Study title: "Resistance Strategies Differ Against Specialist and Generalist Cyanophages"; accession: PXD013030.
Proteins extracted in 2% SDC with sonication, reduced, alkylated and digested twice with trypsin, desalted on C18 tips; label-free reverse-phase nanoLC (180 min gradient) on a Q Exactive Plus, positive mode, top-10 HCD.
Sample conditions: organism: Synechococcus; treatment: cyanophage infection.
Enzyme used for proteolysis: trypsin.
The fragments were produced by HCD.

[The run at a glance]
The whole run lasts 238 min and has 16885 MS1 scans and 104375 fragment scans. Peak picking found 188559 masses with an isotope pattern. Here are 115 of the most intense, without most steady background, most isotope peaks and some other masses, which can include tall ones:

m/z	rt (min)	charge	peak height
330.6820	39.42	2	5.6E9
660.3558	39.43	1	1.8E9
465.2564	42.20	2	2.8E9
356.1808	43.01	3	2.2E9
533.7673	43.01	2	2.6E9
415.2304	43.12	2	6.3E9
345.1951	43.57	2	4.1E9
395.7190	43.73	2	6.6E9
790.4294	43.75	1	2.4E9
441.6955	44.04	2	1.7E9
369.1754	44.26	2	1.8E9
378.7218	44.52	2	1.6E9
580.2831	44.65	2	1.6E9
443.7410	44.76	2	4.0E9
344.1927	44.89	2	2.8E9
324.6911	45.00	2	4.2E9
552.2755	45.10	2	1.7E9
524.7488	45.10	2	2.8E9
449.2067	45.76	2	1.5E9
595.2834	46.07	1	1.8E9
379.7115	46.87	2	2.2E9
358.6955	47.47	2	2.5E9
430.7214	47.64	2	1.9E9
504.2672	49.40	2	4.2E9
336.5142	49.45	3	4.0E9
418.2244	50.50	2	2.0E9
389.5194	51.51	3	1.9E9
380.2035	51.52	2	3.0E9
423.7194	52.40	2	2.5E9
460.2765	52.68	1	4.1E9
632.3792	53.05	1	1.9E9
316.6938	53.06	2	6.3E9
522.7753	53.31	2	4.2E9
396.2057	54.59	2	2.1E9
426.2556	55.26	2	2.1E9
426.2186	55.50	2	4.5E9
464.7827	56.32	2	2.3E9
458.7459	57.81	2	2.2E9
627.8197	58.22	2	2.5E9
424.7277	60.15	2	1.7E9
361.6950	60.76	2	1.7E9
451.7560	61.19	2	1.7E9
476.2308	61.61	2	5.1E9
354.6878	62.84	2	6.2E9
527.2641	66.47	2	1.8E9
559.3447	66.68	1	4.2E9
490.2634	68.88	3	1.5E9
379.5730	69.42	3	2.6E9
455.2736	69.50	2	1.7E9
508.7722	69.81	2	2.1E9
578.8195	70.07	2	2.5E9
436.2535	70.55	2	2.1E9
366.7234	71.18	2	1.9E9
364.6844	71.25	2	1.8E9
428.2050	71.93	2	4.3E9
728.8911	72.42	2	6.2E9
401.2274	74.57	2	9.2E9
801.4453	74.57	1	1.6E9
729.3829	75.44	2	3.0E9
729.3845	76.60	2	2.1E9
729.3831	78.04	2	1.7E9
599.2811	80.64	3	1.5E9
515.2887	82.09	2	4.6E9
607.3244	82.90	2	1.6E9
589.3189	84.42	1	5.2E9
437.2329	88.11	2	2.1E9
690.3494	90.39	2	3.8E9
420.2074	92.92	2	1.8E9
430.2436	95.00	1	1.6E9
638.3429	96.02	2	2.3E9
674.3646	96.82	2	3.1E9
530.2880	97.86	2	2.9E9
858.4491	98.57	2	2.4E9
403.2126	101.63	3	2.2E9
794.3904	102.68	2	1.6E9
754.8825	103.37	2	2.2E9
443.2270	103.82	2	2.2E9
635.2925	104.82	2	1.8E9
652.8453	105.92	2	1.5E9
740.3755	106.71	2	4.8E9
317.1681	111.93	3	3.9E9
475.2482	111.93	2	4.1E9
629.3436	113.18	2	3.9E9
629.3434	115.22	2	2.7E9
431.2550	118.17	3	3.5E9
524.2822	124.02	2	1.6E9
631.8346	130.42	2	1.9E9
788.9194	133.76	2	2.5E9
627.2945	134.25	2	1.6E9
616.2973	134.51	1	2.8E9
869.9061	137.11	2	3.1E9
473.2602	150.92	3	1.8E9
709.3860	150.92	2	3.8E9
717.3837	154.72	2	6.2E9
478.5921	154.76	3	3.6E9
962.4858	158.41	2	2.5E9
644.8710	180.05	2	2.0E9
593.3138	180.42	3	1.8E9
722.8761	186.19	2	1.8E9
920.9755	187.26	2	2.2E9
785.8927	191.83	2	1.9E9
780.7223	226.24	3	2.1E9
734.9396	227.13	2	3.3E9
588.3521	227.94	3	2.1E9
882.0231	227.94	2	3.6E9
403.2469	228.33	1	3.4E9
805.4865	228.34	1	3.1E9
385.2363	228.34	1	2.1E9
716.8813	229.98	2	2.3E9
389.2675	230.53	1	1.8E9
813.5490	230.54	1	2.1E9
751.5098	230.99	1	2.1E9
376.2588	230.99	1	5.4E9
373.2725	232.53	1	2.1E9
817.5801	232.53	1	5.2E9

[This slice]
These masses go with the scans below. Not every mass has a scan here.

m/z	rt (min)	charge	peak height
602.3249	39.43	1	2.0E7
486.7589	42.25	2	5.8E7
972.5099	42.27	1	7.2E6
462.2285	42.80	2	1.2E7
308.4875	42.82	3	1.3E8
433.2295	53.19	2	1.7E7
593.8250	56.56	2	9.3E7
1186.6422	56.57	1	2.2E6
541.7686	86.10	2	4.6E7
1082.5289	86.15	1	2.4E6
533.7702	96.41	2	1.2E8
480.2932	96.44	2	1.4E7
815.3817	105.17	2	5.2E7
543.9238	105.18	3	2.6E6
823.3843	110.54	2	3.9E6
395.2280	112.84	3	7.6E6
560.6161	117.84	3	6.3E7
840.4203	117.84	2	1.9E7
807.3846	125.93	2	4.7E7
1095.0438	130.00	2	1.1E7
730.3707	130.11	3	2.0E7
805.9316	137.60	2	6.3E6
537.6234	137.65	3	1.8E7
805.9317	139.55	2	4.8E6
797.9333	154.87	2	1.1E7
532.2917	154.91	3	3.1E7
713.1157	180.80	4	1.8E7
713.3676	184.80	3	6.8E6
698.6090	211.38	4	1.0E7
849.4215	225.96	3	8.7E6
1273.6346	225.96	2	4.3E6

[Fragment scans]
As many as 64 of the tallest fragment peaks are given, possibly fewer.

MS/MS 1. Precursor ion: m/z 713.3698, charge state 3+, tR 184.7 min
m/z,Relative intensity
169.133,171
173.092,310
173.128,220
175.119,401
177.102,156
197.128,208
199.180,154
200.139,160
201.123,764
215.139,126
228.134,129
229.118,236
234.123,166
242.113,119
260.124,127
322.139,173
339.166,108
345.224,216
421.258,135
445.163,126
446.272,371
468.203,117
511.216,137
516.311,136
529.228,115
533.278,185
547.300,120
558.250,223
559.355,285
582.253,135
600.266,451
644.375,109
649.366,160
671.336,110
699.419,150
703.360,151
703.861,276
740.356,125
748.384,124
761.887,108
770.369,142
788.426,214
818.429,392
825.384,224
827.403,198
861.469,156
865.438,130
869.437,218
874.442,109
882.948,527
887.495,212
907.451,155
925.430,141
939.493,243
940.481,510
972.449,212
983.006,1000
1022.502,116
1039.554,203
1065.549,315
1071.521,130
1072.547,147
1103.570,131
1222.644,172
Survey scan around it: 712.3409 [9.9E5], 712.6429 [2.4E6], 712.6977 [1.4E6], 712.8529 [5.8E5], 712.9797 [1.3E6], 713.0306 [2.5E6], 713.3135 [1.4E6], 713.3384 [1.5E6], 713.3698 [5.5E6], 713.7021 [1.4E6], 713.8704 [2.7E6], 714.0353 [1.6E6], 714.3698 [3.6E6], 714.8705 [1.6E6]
Possible identities:
1. TASLEIRPFQETDLDFVR selected as M+1, firm
Annotated peaks:
173.09	b2
175.12	y1
242.11	b3-H2O
260.12	b3
421.26	y3
649.37	y5
761.89	y12(2+)
818.43	y13(2+)
865.44	y7
874.44	y14-NH3(2+)
882.95	y14(2+)
939.49	y15(2+)
983.01	y16(2+)

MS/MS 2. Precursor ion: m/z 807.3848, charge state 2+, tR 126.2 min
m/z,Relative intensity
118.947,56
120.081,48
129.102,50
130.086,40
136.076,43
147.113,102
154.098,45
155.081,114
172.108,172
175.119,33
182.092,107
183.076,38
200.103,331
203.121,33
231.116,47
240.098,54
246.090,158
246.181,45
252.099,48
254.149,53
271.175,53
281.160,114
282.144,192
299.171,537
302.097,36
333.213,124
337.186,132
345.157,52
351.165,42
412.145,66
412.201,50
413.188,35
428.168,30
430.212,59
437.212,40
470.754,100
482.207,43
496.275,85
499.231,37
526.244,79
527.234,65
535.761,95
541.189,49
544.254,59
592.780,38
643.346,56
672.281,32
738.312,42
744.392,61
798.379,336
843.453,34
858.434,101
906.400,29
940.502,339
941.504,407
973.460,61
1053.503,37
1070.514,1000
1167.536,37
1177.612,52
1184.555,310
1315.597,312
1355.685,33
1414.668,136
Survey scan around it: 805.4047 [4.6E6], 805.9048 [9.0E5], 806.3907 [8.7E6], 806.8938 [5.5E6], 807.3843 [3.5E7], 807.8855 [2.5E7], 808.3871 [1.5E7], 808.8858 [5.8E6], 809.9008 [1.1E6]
Possible identities:
1. QAVMNPDNTFYSVK, firm
Annotated peaks:
120.08	Imm-F
129.10	y1-H2O
130.09	y1-NH3
136.08	Imm-Y
147.11	y1
172.11	a2
182.09	b2-H2O
183.08	b2-NH3
200.10	b2
203.12	int(VM-CO)
231.12	int(VM)
246.09	int(MN)
246.18	y2
271.18	a3
281.16	b3-H2O
282.14	b3-NH3
299.17	b3
333.21	y3
345.16	int(VMN)
412.20	b4-H2O
413.19	b4-NH3
430.21	b4
496.28	y4
526.24	b5-H2O
535.76	y9(2+)
544.25	b5
592.78	y10(2+)
643.35	y5
738.31	int(PDNTFY)
744.39	y6
798.38	precursor-H2O(2+)
858.43	y7
973.46	y8
1070.51	y9
1167.54	y10-NH3
1184.56	y10
1315.60	y11
1414.67	y12

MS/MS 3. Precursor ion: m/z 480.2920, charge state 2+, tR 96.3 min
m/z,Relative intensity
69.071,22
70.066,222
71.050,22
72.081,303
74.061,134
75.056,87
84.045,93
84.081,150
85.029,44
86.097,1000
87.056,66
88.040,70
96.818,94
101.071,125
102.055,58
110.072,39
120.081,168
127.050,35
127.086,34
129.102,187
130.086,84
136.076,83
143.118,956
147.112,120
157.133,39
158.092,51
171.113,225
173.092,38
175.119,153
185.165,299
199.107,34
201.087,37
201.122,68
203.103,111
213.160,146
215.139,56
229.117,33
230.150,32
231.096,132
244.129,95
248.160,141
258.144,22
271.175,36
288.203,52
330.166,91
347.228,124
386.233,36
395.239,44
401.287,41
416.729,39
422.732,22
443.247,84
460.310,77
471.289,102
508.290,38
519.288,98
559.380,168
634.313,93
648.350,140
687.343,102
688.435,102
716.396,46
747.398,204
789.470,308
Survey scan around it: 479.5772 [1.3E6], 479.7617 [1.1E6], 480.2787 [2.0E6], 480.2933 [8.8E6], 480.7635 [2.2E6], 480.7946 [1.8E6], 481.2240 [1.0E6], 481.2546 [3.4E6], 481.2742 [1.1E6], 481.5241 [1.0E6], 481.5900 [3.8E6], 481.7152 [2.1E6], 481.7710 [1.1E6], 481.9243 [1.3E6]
Possible identities:
1. GITEVIVTK, firm
Annotated peaks:
72.08	Imm-V
74.06	Imm-T
84.05	Imm-E-H2O
84.08	Imm-K-NH3
86.10	Imm-L/I
102.06	Imm-E
129.10	y1-H2O
130.09	y1-NH3
143.12	a2
147.11	y1
171.11	b2
185.17	int(VI-CO)
201.12	int(VT)
203.10	int(TE-CO)
213.16	int(VI)
215.14	int(IT)
229.12	int(EV)
230.15	y2-H2O
231.10	int(TE)
248.16	y2
330.17	int(TEV)
347.23	y3
386.23	y7-H2O(2+)
395.24	y7(2+)
443.25	int(ITEV)
460.31	y4
471.29	precursor-H2O(2+)
559.38	y5
789.47	y7

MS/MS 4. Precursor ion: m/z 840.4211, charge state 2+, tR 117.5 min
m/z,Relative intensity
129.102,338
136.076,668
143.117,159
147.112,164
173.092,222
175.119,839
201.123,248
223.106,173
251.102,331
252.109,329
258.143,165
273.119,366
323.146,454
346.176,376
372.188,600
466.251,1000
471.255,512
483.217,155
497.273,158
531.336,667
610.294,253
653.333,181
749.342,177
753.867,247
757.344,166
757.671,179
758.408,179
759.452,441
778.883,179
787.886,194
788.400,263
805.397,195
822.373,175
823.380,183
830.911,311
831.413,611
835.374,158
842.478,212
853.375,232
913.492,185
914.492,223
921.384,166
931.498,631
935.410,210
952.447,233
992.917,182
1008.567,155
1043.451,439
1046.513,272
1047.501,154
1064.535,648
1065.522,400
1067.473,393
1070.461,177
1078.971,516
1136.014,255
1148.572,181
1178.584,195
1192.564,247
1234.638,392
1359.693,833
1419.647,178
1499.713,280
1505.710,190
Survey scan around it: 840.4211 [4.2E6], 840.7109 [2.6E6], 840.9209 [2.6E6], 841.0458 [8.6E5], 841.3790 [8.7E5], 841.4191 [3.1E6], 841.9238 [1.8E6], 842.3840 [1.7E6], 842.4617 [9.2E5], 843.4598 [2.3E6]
Possible identities:
1. GSQVVYDGDLDSLRR, firm
Annotated peaks:
136.08	Imm-Y
175.12	y1
273.12	b3
372.19	b4
466.25	y8(2+)
471.26	b5
531.34	y4
749.34	b7
759.45	y6
831.41	precursor-H2O(2+)
913.49	y8-H2O
921.38	b9
931.50	y8
1046.51	y9
1192.56	y10-NH3
1505.71	b14

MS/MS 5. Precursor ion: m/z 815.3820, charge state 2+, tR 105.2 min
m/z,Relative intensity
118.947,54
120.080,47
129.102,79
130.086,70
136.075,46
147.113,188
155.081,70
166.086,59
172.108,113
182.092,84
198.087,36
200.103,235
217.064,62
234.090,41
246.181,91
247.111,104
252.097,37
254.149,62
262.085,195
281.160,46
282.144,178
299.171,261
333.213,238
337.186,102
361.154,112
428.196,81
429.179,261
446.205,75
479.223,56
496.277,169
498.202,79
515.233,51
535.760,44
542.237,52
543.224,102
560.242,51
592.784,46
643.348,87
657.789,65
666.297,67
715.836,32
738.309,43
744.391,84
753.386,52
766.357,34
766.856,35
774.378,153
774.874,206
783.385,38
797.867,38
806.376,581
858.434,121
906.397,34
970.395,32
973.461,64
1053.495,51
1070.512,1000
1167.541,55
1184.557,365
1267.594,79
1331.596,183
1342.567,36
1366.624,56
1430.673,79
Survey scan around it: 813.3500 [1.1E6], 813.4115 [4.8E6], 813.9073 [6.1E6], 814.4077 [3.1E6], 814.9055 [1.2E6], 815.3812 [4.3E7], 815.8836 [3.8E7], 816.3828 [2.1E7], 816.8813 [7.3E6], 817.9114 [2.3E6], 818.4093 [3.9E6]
Relative to scan 2, the neutral mass is about 15.99 Da heavier. The peaks in common include scan 2's y5, y6, y7, y8, y9, y9(2+), y10 and y10(2+). Shifted by that mass: that scan's b4 to 446.21, y11 to 1331.60, y12 to 1430.67.
Possible identities:
1. QAVM(+15.99)NPDNTFYSVK, firm
Annotated peaks:
120.08	Imm-F
129.10	y1-H2O
130.09	y1-NH3
136.08	Imm-Y
147.11	y1
172.11	a2
182.09	b2-H2O
200.10	b2
234.09	int(M(+15.99)N-CO)
246.18	y2
247.11	int(VM(+15.99))
262.09	int(M(+15.99)N)
281.16	b3-H2O
282.14	b3-NH3
299.17	b3
333.21	y3
361.15	int(VM(+15.99)N)
428.20	b4-H2O
429.18	b4-NH3
446.21	b4
496.28	y4
535.76	y9(2+)
542.24	b5-H2O
543.22	b5-NH3
592.78	y10(2+)
643.35	y5
657.79	y11-NH3(2+)
666.30	y11(2+)
715.84	y12(2+)
738.31	int(PDNTFY)
744.39	y6
783.39	precursor-CH4SO(2+)
806.38	precursor-H2O(2+)
858.43	y7
970.40	b9-NH3
973.46	y8
1053.50	y9-NH3
1070.51	y9
1167.54	y10-NH3
1184.56	y10
1267.59	y11-CH4SO
1331.60	y11
1430.67	y12

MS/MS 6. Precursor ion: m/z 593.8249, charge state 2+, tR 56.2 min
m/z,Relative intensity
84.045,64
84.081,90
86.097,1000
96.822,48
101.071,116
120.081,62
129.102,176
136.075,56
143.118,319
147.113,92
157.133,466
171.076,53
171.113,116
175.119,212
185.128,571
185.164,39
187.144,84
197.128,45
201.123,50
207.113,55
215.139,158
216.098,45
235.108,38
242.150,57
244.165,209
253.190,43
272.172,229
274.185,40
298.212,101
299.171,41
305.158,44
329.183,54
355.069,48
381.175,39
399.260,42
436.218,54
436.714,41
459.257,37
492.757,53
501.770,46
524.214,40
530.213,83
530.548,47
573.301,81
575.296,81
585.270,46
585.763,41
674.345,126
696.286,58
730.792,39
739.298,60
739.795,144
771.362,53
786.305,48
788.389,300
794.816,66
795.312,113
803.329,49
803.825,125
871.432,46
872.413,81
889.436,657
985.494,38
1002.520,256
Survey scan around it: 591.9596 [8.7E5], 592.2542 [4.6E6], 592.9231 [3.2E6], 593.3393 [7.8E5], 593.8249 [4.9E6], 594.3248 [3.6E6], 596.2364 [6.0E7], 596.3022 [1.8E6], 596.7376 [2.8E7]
Possible identities:
1. ALITNTNSQPK, firm
Annotated peaks:
84.05	Imm-Q-NH3
84.08	Imm-K-NH3
86.10	Imm-L/I
101.07	Imm-Q
129.10	y1-H2O
147.11	y1
157.13	a2
185.13	b2
187.14	int(IT-CO)
197.13	int(IT-H2O)
215.14	int(IT)
216.10	int(TN)
244.17	y2
298.21	b3
329.18	int(ITN)
399.26	b4
436.22	y8-H2O(2+)
436.71	y8-NH3(2+)
459.26	y4
492.76	y9-H2O(2+)
573.30	y5
674.35	y6
771.36	y7-NH3
788.39	y7
871.43	y8-H2O
872.41	y8-NH3
889.44	y8
985.49	y9-NH3
1002.52	y9

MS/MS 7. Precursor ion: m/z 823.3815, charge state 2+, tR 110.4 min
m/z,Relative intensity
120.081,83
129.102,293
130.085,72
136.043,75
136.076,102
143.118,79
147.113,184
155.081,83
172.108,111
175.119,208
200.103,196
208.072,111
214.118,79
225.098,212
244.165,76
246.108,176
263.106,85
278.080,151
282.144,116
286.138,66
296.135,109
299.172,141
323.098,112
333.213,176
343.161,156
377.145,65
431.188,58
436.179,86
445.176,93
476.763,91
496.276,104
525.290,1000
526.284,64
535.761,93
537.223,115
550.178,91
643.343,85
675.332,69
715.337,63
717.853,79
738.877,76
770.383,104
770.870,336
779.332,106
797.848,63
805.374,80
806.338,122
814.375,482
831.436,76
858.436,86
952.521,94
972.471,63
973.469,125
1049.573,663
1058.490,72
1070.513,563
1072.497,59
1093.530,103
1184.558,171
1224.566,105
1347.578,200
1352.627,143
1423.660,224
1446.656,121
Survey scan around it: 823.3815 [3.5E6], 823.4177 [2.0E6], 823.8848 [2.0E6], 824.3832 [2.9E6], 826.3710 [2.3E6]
Against scan 2, this peptide measures about 31.99 Da heavier. Shared peaks include that scan's y3, y4, y5, y7, y8, y9, y9(2+) and y10. Shifted by that mass: that scan's y11 to 1347.58, y12 to 1446.66.
Possible identities:
1. QAVM(+31.99)NPDNTFYSVK, good
Annotated peaks:
120.08	Imm-F
129.10	y1-H2O
130.09	y1-NH3
136.08	Imm-Y
147.11	y1
172.11	a2
200.10	b2
282.14	b3-NH3
299.17	b3
333.21	y3
377.15	int(VM(+31.99)N)
445.18	b4-NH3
496.28	y4
535.76	y9(2+)
643.34	y5
814.38	precursor-H2O(2+)
858.44	y7
973.47	y8
1070.51	y9
1184.56	y10
1347.58	y11
1446.66	y12

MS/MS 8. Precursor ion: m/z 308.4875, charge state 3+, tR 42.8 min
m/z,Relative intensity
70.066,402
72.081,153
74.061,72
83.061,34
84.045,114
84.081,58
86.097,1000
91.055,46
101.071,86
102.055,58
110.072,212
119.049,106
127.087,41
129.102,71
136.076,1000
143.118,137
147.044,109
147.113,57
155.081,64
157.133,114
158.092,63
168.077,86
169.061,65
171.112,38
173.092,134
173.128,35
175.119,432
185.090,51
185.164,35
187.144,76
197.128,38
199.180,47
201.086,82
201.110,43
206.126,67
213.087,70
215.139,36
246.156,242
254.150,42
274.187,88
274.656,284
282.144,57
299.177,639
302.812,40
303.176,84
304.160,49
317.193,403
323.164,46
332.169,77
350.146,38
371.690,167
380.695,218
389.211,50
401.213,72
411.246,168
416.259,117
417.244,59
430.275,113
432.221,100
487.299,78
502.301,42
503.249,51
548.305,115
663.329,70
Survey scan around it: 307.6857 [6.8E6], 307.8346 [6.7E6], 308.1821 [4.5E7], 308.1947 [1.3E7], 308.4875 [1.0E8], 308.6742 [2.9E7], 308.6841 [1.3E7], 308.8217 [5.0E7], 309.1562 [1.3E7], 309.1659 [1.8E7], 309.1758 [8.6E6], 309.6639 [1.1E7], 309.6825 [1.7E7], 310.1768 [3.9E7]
Possible identities:
1. YPDHHVR, firm
Annotated peaks:
70.07	Imm-P
72.08	Imm-V
110.07	Imm-H
136.08	Imm-Y
158.09	y1-NH3
175.12	y1
185.09	int(PD-CO)
206.13	y3(2+)
213.09	int(PD)
274.19	y2
274.66	y4(2+)
302.81	precursor-NH3(3+)
323.16	y5-H2O(2+)
332.17	y5(2+)
350.15	int(PDH)
371.69	y6-H2O(2+)
380.70	y6(2+)
411.25	y3
548.31	y4
663.33	y5

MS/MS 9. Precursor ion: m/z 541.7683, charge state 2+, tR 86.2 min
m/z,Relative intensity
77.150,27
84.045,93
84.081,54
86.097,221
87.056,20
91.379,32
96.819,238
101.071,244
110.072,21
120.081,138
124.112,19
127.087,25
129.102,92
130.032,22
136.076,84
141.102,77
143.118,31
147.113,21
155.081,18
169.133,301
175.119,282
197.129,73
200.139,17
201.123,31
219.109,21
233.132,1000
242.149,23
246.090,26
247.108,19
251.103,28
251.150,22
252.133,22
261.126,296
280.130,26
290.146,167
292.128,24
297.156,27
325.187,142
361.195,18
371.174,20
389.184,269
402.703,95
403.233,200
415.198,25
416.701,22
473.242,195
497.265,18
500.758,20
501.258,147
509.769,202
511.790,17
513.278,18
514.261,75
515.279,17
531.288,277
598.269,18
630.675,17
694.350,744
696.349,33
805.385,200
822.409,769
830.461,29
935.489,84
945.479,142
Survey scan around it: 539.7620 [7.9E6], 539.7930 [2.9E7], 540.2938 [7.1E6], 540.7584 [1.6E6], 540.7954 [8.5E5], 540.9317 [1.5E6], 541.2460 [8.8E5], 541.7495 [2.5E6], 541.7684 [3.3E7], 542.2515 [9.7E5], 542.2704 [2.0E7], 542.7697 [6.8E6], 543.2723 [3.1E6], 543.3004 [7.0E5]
Possible identities:
1. M(+15.99)LQYQIDR, firm
Annotated peaks:
84.05	Imm-Q-NH3
86.10	Imm-L/I
101.07	Imm-Q
136.08	Imm-Y
175.12	y1
197.13	b2-CH4SO
233.13	a2
242.15	int(LQ)
261.13	b2
290.15	y2
292.13	int(QY)
325.19	b3-CH4SO
371.17	b3-H2O
389.18	b3
402.70	y6-H2O(2+)
403.23	y3
509.77	precursor-CH4SO(2+)
513.28	y4-H2O
514.26	y4-NH3
531.29	y4
694.35	y5
805.39	y6-NH3
822.41	y6
935.49	y7

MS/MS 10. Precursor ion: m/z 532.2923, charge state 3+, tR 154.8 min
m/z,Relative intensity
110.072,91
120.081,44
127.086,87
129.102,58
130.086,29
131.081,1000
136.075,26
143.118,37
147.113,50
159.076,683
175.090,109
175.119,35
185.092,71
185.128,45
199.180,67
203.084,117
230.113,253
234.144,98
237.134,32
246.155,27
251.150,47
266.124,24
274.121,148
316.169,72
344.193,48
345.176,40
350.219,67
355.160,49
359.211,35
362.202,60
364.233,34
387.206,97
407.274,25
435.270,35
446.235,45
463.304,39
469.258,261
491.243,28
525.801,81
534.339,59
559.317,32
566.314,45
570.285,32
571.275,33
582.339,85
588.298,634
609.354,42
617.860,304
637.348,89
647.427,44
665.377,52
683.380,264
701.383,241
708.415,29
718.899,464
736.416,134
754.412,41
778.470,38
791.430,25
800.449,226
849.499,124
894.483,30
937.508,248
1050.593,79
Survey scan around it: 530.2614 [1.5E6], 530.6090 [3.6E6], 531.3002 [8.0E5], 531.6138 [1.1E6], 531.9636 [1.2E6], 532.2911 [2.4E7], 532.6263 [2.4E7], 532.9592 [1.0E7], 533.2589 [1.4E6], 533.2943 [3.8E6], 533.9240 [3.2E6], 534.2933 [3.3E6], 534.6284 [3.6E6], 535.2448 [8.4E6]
Possible identities:
1. SAAMALLHVIPEQSK, firm
Annotated peaks:
110.07	Imm-H
129.10	y1-H2O
130.09	y1-NH3
131.08	a2
147.11	y1
159.08	b2
175.09	int(AM-CO)
185.13	int(AL)
203.08	int(AM)
230.11	b3
234.14	y2
237.13	int(HV)
251.15	int(LH)
274.12	int(AAM)
316.17	int(MAL)
344.19	y3-H2O
345.18	y3-NH3
350.22	int(LHV)
355.16	int(PEQ)
362.20	y3
364.23	int(LLH)
387.21	int(AMAL)
435.27	int(ALLH)
463.30	int(LLHV)
469.26	y8(2+)
491.24	y4
525.80	y9(2+)
570.29	y5-H2O
571.28	y5-NH3
582.34	y10(2+)
588.30	y5
617.86	y11(2+)
683.38	y12(2+)
701.38	y6
718.90	y13(2+)
754.41	y14(2+)
800.45	y7
894.48	b9
937.51	y8
1050.59	y9

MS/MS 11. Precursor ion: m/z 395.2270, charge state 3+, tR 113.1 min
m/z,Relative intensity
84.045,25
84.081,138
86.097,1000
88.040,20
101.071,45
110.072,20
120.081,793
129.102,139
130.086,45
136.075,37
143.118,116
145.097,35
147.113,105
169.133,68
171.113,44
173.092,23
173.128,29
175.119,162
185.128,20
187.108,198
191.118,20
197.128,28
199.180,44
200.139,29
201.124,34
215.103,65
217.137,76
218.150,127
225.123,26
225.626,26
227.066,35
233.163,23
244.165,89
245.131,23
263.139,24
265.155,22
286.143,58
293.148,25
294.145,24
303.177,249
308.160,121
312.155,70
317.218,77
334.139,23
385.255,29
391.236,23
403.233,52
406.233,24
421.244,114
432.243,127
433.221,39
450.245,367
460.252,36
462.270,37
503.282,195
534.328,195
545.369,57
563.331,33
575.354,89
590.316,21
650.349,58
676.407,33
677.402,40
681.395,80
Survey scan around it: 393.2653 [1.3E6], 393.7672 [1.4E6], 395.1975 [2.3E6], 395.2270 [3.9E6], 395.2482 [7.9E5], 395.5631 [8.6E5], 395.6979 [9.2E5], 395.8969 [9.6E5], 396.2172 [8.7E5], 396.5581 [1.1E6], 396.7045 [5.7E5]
Possible identities: no confident match

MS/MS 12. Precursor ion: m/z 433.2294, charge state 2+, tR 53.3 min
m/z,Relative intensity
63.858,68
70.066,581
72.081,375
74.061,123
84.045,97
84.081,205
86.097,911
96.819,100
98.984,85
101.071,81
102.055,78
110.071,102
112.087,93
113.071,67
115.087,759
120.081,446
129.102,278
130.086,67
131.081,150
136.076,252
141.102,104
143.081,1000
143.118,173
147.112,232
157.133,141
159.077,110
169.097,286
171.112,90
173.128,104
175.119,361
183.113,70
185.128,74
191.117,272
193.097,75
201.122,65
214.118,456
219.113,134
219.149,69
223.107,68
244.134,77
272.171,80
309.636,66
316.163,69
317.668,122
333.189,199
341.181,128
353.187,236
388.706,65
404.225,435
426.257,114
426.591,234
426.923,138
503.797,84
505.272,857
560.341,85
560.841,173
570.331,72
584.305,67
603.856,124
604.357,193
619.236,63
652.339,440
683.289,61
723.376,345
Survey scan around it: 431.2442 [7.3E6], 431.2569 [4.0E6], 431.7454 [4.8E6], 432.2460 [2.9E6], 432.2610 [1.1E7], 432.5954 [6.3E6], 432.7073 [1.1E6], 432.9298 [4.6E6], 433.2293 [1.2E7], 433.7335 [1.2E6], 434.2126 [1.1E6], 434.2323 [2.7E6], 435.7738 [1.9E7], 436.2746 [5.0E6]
Possible identities:
1. AAAFTASAR, firm
Annotated peaks:
74.06	Imm-T
112.09	Imm-R-NH3
115.09	a2
120.08	Imm-F
131.08	int(AS-CO)
143.08	b2
159.08	int(AS)
175.12	y1
191.12	int(AF-CO)
214.12	b3
219.11	int(AF)
244.13	y5-H2O(2+)
316.16	y3-NH3
317.67	y6-H2O(2+)
333.19	y3
353.19	y7-H2O(2+)
388.71	y8-H2O(2+)
404.23	y4
505.27	y5
652.34	y6
723.38	y7

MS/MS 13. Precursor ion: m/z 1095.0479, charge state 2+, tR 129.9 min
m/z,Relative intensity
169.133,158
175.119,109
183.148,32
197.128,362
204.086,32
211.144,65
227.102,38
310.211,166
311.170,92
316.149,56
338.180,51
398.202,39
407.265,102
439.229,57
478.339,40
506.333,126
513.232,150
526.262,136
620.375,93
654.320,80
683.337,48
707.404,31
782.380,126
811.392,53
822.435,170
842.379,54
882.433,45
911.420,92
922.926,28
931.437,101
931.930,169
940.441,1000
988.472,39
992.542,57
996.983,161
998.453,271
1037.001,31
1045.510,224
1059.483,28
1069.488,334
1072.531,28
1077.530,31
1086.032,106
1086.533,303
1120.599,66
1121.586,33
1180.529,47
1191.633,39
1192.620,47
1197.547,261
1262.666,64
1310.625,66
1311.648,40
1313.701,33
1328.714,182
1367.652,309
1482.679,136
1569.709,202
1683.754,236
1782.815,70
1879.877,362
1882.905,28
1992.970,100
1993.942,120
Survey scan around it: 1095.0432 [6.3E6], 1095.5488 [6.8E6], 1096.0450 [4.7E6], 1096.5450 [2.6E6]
Possible identities:
1. VPLPVNSDGLQASEQQSTYR, firm
Annotated peaks:
169.13	a2
175.12	y1
183.15	int(PL-CO)
197.13	b2
211.14	int(PL)
310.21	b3
311.17	int(PVN)
338.18	y2
398.20	int(PVNS)
407.27	b4
439.23	y3
478.34	a5
506.33	b5
513.23	int(PVNSD)
526.26	y4
620.38	b6
654.32	y5
707.40	b7
782.38	y6
822.44	b8
842.38	y15(2+)
911.42	y7
931.44	y17-H2O(2+)
931.93	y17-NH3(2+)
940.44	y17(2+)
988.47	y18-NH3(2+)
992.54	b10
996.98	y18(2+)
998.45	y8
1037.00	y19-NH3(2+)
1045.51	y19(2+)
1069.49	y9
1086.03	precursor-H2O(2+)
1086.53	precursor-NH3(2+)
1120.60	b11
1180.53	y10-NH3
1191.63	b12
1197.55	y10
1310.63	y11
1367.65	y12
1482.68	y13
1569.71	y14
1683.75	y15
1782.82	y16
1879.88	y17
1992.97	y18

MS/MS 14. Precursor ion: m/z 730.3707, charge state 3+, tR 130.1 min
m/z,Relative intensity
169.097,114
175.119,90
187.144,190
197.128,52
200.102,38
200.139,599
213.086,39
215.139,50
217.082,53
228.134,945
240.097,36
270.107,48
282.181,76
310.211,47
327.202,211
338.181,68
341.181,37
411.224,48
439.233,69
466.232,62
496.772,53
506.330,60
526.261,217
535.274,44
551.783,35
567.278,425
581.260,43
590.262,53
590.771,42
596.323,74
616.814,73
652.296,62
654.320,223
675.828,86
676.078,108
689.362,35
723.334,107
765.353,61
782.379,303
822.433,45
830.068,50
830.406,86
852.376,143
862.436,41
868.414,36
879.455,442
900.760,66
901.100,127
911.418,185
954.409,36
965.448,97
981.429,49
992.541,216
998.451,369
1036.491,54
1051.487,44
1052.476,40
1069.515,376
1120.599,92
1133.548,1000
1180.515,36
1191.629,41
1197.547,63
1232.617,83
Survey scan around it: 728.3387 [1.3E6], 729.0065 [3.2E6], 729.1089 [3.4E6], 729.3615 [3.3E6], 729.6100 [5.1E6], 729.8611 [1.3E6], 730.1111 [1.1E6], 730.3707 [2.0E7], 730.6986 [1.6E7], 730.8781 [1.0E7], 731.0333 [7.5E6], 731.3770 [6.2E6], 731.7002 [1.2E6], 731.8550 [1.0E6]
Same neutral mass as scan 13, in a different charge state and at about the same time. Recurring here: scan 13's y2, y3, y4, y5, y6, y7, y8 and y10.
Possible identities:
1. VPLPVNSDGLQASEQQSTYR, good
Annotated peaks:
175.12	y1
197.13	b2
310.21	b3
338.18	y2
439.23	y3
506.33	b5
526.26	y4
590.77	y10-NH3(2+)
654.32	y5
765.35	y6-NH3
782.38	y6
822.43	b8
862.44	b9-NH3
879.46	b9
911.42	y7
981.43	y8-NH3
992.54	b10
998.45	y8
1051.49	y9-H2O
1120.60	b11
1180.52	y10-NH3
1191.63	b12
1197.55	y10

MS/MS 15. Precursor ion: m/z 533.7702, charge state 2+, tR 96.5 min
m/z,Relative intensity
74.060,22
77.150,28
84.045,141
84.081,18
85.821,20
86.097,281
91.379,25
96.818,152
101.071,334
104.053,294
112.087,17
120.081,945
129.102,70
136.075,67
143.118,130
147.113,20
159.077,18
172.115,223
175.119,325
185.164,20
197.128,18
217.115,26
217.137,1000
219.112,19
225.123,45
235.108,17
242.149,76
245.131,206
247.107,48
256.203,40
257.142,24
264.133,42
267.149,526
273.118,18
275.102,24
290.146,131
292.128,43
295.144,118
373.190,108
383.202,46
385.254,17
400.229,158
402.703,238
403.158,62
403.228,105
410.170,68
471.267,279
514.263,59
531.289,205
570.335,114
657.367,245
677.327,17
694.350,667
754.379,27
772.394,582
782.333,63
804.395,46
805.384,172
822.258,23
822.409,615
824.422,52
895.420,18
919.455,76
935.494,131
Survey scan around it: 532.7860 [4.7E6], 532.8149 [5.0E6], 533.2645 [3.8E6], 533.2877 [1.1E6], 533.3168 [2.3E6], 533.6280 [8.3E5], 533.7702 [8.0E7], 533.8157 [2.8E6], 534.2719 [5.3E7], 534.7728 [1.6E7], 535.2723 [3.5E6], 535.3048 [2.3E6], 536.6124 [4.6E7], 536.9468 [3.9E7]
Relative to scan 9, this peptide measures about 16.00 Da lighter. Recurring here: that scan's y1, y2, y3, y4, y5, y6 and y7. Moved by the same mass: that scan's b2 to 245.13, b3 to 373.19.
Possible identities:
1. MLQYQIDR, firm
Annotated peaks:
84.05	Imm-Q-NH3
86.10	Imm-L/I
101.07	Imm-Q
104.05	Imm-M
112.09	Imm-R-NH3
136.08	Imm-Y
175.12	y1
217.14	a2
242.15	int(LQ)
245.13	b2
257.14	y4-H2O(2+)
264.13	int(QY-CO)
273.12	y2-NH3
290.15	y2
292.13	int(QY)
373.19	b3
402.70	y6-H2O(2+)
403.23	y3
514.26	y4-NH3
531.29	y4
677.33	y5-NH3
694.35	y5
804.40	y6-H2O
805.38	y6-NH3
822.41	y6
935.49	y7

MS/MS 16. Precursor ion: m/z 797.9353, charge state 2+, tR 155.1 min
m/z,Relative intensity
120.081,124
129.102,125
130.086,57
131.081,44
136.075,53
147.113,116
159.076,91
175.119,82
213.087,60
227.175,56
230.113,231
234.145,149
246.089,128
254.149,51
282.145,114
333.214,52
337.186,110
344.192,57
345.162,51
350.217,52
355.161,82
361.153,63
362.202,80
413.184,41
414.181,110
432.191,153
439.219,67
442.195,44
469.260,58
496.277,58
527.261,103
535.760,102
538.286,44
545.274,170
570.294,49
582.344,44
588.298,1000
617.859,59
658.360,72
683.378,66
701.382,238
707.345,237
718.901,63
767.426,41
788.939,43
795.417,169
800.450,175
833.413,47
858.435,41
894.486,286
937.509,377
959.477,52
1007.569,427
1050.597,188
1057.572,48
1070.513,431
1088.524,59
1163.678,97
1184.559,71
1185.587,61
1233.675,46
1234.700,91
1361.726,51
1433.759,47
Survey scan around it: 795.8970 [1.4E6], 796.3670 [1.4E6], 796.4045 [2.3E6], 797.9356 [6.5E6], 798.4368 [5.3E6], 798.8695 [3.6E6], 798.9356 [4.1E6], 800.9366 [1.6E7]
The same neutral mass as scan 10, at another charge and at about the same time. Recurring here: that scan's y7, y8, y8(2+), y9, y10(2+), y11(2+), y12(2+) and y13(2+).
Possible identities:
1. SAAMALLHVIPEQSK, firm
Annotated peaks:
129.10	y1-H2O
130.09	y1-NH3
131.08	a2
147.11	y1
159.08	b2
227.18	int(LL)
230.11	b3
234.15	y2
344.19	y3-H2O
350.22	int(LHV)
355.16	int(PEQ)
361.15	b4
362.20	y3
414.18	b5-H2O
432.19	b5
442.20	int(PEQS)
469.26	y8(2+)
527.26	b6-H2O
545.27	b6
582.34	y10(2+)
588.30	y5
617.86	y11(2+)
658.36	b7
683.38	y12(2+)
701.38	y6
718.90	y13(2+)
767.43	a8
795.42	b8
800.45	y7
894.49	b9
937.51	y8
1007.57	b10
1050.60	y9
1163.68	y10
1233.68	b12
1361.73	b13

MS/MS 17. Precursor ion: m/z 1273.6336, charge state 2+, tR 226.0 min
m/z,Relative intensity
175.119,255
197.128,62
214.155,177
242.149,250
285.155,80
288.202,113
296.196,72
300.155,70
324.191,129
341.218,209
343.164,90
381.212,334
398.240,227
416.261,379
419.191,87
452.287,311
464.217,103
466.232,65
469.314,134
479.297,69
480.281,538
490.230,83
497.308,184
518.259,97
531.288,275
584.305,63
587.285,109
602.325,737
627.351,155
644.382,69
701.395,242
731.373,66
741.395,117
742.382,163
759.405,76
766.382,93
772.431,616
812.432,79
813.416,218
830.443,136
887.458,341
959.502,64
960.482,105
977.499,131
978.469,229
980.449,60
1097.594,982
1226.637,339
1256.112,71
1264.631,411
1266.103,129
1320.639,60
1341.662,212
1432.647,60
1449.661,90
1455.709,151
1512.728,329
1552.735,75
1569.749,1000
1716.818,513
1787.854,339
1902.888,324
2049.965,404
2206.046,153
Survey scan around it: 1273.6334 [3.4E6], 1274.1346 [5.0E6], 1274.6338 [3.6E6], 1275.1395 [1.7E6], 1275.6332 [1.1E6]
Possible identities:
1. QLVGVFDAFGGNDEPIDAVADQLR, firm
Annotated peaks:
175.12	y1
214.16	a2
242.15	b2
288.20	y2
300.16	int(IDA)
324.19	b3-NH3
341.22	b3
381.21	b4-NH3
398.24	b4
416.26	y3
419.19	int(GVFD)
469.31	a5
479.30	b5-H2O
480.28	b5-NH3
497.31	b5
531.29	y4
602.33	y5
627.35	b6-NH3
644.38	b6
701.40	y6
741.40	b7-H2O
742.38	b7-NH3
759.41	b7
772.43	y7
812.43	b8-H2O
813.42	b8-NH3
830.44	b8
887.46	y8
959.50	b9-H2O
960.48	b9-NH3
977.50	b9
1097.59	y10
1226.64	y11
1264.63	precursor-H2O(2+)
1341.66	y12
1432.65	b14-NH3
1449.66	b14
1455.71	y13
1512.73	y14
1552.74	y15-NH3
1569.75	y15
1716.82	y16
1787.85	y17
1902.89	y18
2049.97	y19
2206.05	y21

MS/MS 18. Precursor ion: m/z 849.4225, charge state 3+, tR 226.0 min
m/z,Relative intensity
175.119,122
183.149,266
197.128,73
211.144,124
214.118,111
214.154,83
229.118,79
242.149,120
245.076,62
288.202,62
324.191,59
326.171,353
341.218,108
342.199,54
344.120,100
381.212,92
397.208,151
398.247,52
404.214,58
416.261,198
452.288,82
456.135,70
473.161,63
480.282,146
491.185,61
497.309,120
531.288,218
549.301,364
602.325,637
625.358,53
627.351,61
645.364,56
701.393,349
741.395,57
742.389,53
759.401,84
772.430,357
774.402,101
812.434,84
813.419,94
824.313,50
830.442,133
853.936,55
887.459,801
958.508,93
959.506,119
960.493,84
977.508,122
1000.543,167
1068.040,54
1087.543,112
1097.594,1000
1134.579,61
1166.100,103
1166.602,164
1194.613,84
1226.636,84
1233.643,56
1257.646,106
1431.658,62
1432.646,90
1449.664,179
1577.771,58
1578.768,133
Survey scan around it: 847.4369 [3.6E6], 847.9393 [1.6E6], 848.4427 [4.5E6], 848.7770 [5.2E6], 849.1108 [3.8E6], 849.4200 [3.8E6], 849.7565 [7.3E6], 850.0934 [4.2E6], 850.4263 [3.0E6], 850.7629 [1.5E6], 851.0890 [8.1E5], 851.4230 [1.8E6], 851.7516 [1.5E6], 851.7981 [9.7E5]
The same neutral mass as scan 17, at another charge and at about the same time. Recurring here: that scan's y3, y4, y5, y6, y7, y8, y10 and y11.
Possible identities:
1. QLVGVFDAFGGNDEPIDAVADQLR, firm
Annotated peaks:
175.12	y1
183.15	int(PI-CO)
211.14	int(PI)
214.15	a2
229.12	int(ID)
242.15	b2
245.08	int(DE)
288.20	y2
324.19	b3-NH3
326.17	int(PID)
341.22	b3
342.20	y6-H2O(2+)
344.12	int(GGND)
381.21	b4-NH3
397.21	int(PIDA)
398.25	y3-H2O
416.26	y3
480.28	b5-NH3
497.31	b5
531.29	y4
549.30	y10(2+)
602.33	y5
627.35	b6-NH3
701.39	y6
741.40	b7-H2O
759.40	b7
772.43	y7
812.43	b8-H2O
813.42	b8-NH3
830.44	b8
887.46	y8
959.51	b9-H2O
977.51	b9
1000.54	y9
1097.59	y10
1226.64	y11
1431.66	b14-H2O
1432.65	b14-NH3
1449.66	b14

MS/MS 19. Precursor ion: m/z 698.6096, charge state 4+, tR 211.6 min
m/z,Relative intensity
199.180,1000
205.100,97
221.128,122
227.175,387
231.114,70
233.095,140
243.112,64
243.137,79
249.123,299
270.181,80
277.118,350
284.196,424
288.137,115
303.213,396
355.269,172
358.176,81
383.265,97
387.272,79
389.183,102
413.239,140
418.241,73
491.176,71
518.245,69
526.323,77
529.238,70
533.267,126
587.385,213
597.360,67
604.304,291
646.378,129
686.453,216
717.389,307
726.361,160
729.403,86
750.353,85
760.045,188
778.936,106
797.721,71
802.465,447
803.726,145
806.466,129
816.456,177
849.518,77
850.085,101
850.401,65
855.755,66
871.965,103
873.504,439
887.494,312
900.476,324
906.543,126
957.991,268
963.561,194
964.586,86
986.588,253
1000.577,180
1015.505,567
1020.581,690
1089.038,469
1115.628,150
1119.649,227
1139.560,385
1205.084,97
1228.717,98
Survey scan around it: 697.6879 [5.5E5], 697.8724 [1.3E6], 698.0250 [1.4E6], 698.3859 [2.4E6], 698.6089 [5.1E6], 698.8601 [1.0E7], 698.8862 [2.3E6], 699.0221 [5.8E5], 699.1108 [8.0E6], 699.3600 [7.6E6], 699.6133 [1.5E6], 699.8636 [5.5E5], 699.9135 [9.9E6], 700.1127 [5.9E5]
Possible identities:
1. IIGVMTFDDGGEVDDKVIAVLADDKR, firm
Annotated peaks:
199.18	a2
205.10	int(MT-CO)
221.13	int(TF-CO)
227.18	b2
231.11	int(VM)
233.10	int(MT)
249.12	int(TF)
270.18	int(IGV)
284.20	b3
288.14	int(GVM)
303.21	y2
355.27	a4
383.27	b4
389.18	int(GVMT)
418.24	y3
533.27	y4
604.30	y5
717.39	y6
726.36	y20(3+)
729.40	y13(2+)
760.05	y21(3+)
778.94	y14(2+)
803.73	y22(3+)
816.46	y7
855.76	y24(3+)
871.97	y16(2+)
887.49	y8
900.48	y17(2+)
957.99	y18(2+)
1000.58	y9
1015.51	y19(2+)
1089.04	y20(2+)
1139.56	y21(2+)
1205.08	y22(2+)

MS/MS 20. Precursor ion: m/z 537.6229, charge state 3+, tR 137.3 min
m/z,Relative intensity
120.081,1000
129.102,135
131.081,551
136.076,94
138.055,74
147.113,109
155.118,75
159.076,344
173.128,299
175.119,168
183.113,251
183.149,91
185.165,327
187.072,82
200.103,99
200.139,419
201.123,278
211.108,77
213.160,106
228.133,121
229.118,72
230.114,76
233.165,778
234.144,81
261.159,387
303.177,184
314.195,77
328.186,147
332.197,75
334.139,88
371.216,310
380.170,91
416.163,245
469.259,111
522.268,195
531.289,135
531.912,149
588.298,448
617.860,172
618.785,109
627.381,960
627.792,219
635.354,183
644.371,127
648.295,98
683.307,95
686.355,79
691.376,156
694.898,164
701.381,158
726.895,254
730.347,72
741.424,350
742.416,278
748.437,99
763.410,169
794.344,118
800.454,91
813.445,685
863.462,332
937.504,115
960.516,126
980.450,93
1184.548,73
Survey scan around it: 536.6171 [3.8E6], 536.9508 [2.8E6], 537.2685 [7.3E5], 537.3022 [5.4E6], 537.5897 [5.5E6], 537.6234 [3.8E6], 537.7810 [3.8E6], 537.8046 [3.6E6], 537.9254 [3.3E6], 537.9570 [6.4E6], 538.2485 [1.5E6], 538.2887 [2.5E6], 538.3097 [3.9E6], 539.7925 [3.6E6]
Against scan 16, this peptide measures about 15.99 Da heavier. Recurring here: that scan's y1, y2, y5, y6, y7, y8, y8(2+) and y11(2+). Moved by the same mass, divided by the ion's charge: scan 16's y12(2+) to 691.38, y13(2+) to 726.90.
Possible identities:
1. SAAM(+15.99)ALLHVIPEQSK, firm
Annotated peaks:
129.10	y1-H2O
131.08	a2
147.11	y1
159.08	b2
230.11	b3
234.14	y2
469.26	y8(2+)
588.30	y5
617.86	y11(2+)
691.38	y12(2+)
694.90	y13-CH4SO(2+)
701.38	y6
726.90	y13(2+)
800.45	y7
937.50	y8

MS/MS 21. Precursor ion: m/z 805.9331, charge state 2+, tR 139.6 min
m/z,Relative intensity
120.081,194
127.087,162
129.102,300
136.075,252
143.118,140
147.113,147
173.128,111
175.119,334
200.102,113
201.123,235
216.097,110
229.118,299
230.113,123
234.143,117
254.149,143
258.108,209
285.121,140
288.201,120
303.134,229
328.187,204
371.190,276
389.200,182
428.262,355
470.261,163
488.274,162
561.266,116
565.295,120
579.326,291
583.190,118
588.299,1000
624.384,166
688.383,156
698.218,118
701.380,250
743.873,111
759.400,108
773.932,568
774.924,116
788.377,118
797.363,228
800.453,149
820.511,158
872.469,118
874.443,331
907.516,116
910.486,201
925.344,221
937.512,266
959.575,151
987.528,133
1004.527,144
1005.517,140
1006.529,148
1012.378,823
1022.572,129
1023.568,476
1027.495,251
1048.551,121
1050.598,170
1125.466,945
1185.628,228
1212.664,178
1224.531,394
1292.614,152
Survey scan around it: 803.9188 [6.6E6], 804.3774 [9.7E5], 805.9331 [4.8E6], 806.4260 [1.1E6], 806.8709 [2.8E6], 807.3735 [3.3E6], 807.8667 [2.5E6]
The same neutral mass as scan 20, in a different charge state, but 2 min later. Recurring here: scan 20's b3, y1, y2, y5, y6, y7 and y8.
Possible identities:
1. SAAM(+15.99)ALLHVIPEQSK, firm
Annotated peaks:
129.10	y1-H2O
147.11	y1
230.11	b3
234.14	y2
561.27	b6
588.30	y5
701.38	y6
773.93	precursor-CH4SO(2+)
800.45	y7
910.49	b9
937.51	y8
1023.57	b10
1050.60	y9

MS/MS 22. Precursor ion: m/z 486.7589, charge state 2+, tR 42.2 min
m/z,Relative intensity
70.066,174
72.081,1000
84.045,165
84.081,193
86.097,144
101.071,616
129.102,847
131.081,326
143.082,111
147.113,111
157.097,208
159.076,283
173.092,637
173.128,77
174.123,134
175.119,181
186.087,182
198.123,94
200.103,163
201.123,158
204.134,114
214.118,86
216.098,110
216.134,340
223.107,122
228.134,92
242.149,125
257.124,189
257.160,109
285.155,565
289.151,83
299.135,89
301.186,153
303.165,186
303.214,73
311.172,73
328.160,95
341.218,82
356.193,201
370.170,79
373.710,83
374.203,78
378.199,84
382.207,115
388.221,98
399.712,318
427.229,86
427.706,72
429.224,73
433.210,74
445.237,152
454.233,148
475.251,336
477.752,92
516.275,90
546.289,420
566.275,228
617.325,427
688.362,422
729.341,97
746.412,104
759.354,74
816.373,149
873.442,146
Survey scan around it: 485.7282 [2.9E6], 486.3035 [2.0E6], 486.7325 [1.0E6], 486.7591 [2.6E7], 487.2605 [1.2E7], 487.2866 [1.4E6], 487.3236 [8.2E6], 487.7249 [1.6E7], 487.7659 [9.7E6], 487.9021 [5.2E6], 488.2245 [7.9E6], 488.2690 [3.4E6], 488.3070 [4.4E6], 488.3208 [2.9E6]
Possible identities:
1. VGQAAASSKPG, firm
Annotated peaks:
70.07	Imm-P
72.08	Imm-V
84.05	Imm-Q-NH3
84.08	Imm-K-NH3
101.07	Imm-Q
129.10	a2
131.08	int(AS-CO)
143.08	int(AA)
157.10	b2
159.08	int(AS)
173.09	y2
186.09	int(GQ)
198.12	int(SK-H2O)
200.10	int(QA)
214.12	int(AAA)
216.13	int(SK)
257.12	int(GQA)
257.16	a3
285.16	b3
301.19	y3
303.17	int(SSK)
328.16	int(GQAA)
356.19	b4
374.20	int(ASSK)
388.22	y4
399.71	y9-H2O(2+)
427.23	b5
475.25	y5
477.75	precursor-H2O(2+)
546.29	y6
617.33	y7
688.36	y8
873.44	y10

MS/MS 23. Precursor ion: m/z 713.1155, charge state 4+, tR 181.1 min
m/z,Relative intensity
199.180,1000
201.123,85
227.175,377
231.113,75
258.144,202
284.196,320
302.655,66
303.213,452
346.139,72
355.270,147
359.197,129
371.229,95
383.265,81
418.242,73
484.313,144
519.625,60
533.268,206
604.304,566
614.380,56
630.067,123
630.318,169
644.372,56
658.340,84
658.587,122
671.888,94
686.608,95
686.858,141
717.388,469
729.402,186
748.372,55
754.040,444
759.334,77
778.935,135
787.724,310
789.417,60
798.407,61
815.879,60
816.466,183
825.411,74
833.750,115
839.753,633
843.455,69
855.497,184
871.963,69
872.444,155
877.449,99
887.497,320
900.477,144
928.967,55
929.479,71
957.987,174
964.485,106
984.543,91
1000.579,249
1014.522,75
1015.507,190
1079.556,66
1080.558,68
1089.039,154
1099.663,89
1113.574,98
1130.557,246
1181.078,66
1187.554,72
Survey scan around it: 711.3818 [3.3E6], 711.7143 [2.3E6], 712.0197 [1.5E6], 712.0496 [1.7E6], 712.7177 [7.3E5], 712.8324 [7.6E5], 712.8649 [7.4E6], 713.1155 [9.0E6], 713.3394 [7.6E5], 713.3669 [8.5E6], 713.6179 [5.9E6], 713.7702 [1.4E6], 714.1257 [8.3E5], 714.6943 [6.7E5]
Possible identities: unassigned

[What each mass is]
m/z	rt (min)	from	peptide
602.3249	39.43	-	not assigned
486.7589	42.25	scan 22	VGQAAASSKPG
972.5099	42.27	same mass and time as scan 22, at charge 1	VGQAAASSKPG
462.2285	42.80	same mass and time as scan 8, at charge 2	YPDHHVR
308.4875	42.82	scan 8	YPDHHVR
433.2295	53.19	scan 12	AAAFTASAR
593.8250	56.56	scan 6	ALITNTNSQPK
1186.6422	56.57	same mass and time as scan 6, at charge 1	ALITNTNSQPK
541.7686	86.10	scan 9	M(+15.99)LQYQIDR
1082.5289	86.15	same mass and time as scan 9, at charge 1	M(+15.99)LQYQIDR
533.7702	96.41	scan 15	MLQYQIDR
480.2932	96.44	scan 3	GITEVIVTK
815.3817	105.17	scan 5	QAVM(+15.99)NPDNTFYSVK
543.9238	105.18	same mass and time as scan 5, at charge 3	QAVM(+15.99)NPDNTFYSVK
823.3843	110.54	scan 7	QAVM(+31.99)NPDNTFYSVK
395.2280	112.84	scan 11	not assigned
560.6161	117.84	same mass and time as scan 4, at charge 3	GSQVVYDGDLDSLRR
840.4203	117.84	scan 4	GSQVVYDGDLDSLRR
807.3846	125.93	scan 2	QAVMNPDNTFYSVK
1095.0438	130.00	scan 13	VPLPVNSDGLQASEQQSTYR
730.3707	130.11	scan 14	VPLPVNSDGLQASEQQSTYR
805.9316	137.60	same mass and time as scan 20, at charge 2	SAAM(+15.99)ALLHVIPEQSK
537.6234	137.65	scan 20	SAAM(+15.99)ALLHVIPEQSK
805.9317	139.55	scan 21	SAAM(+15.99)ALLHVIPEQSK
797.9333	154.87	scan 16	SAAMALLHVIPEQSK
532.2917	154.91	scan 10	SAAMALLHVIPEQSK
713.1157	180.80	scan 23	not assigned
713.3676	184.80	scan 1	TASLEIRPFQETDLDFVR selected as M+1
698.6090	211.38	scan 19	IIGVMTFDDGGEVDDKVIAVLADDKR
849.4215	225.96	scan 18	QLVGVFDAFGGNDEPIDAVADQLR
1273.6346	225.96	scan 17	QLVGVFDAFGGNDEPIDAVADQLR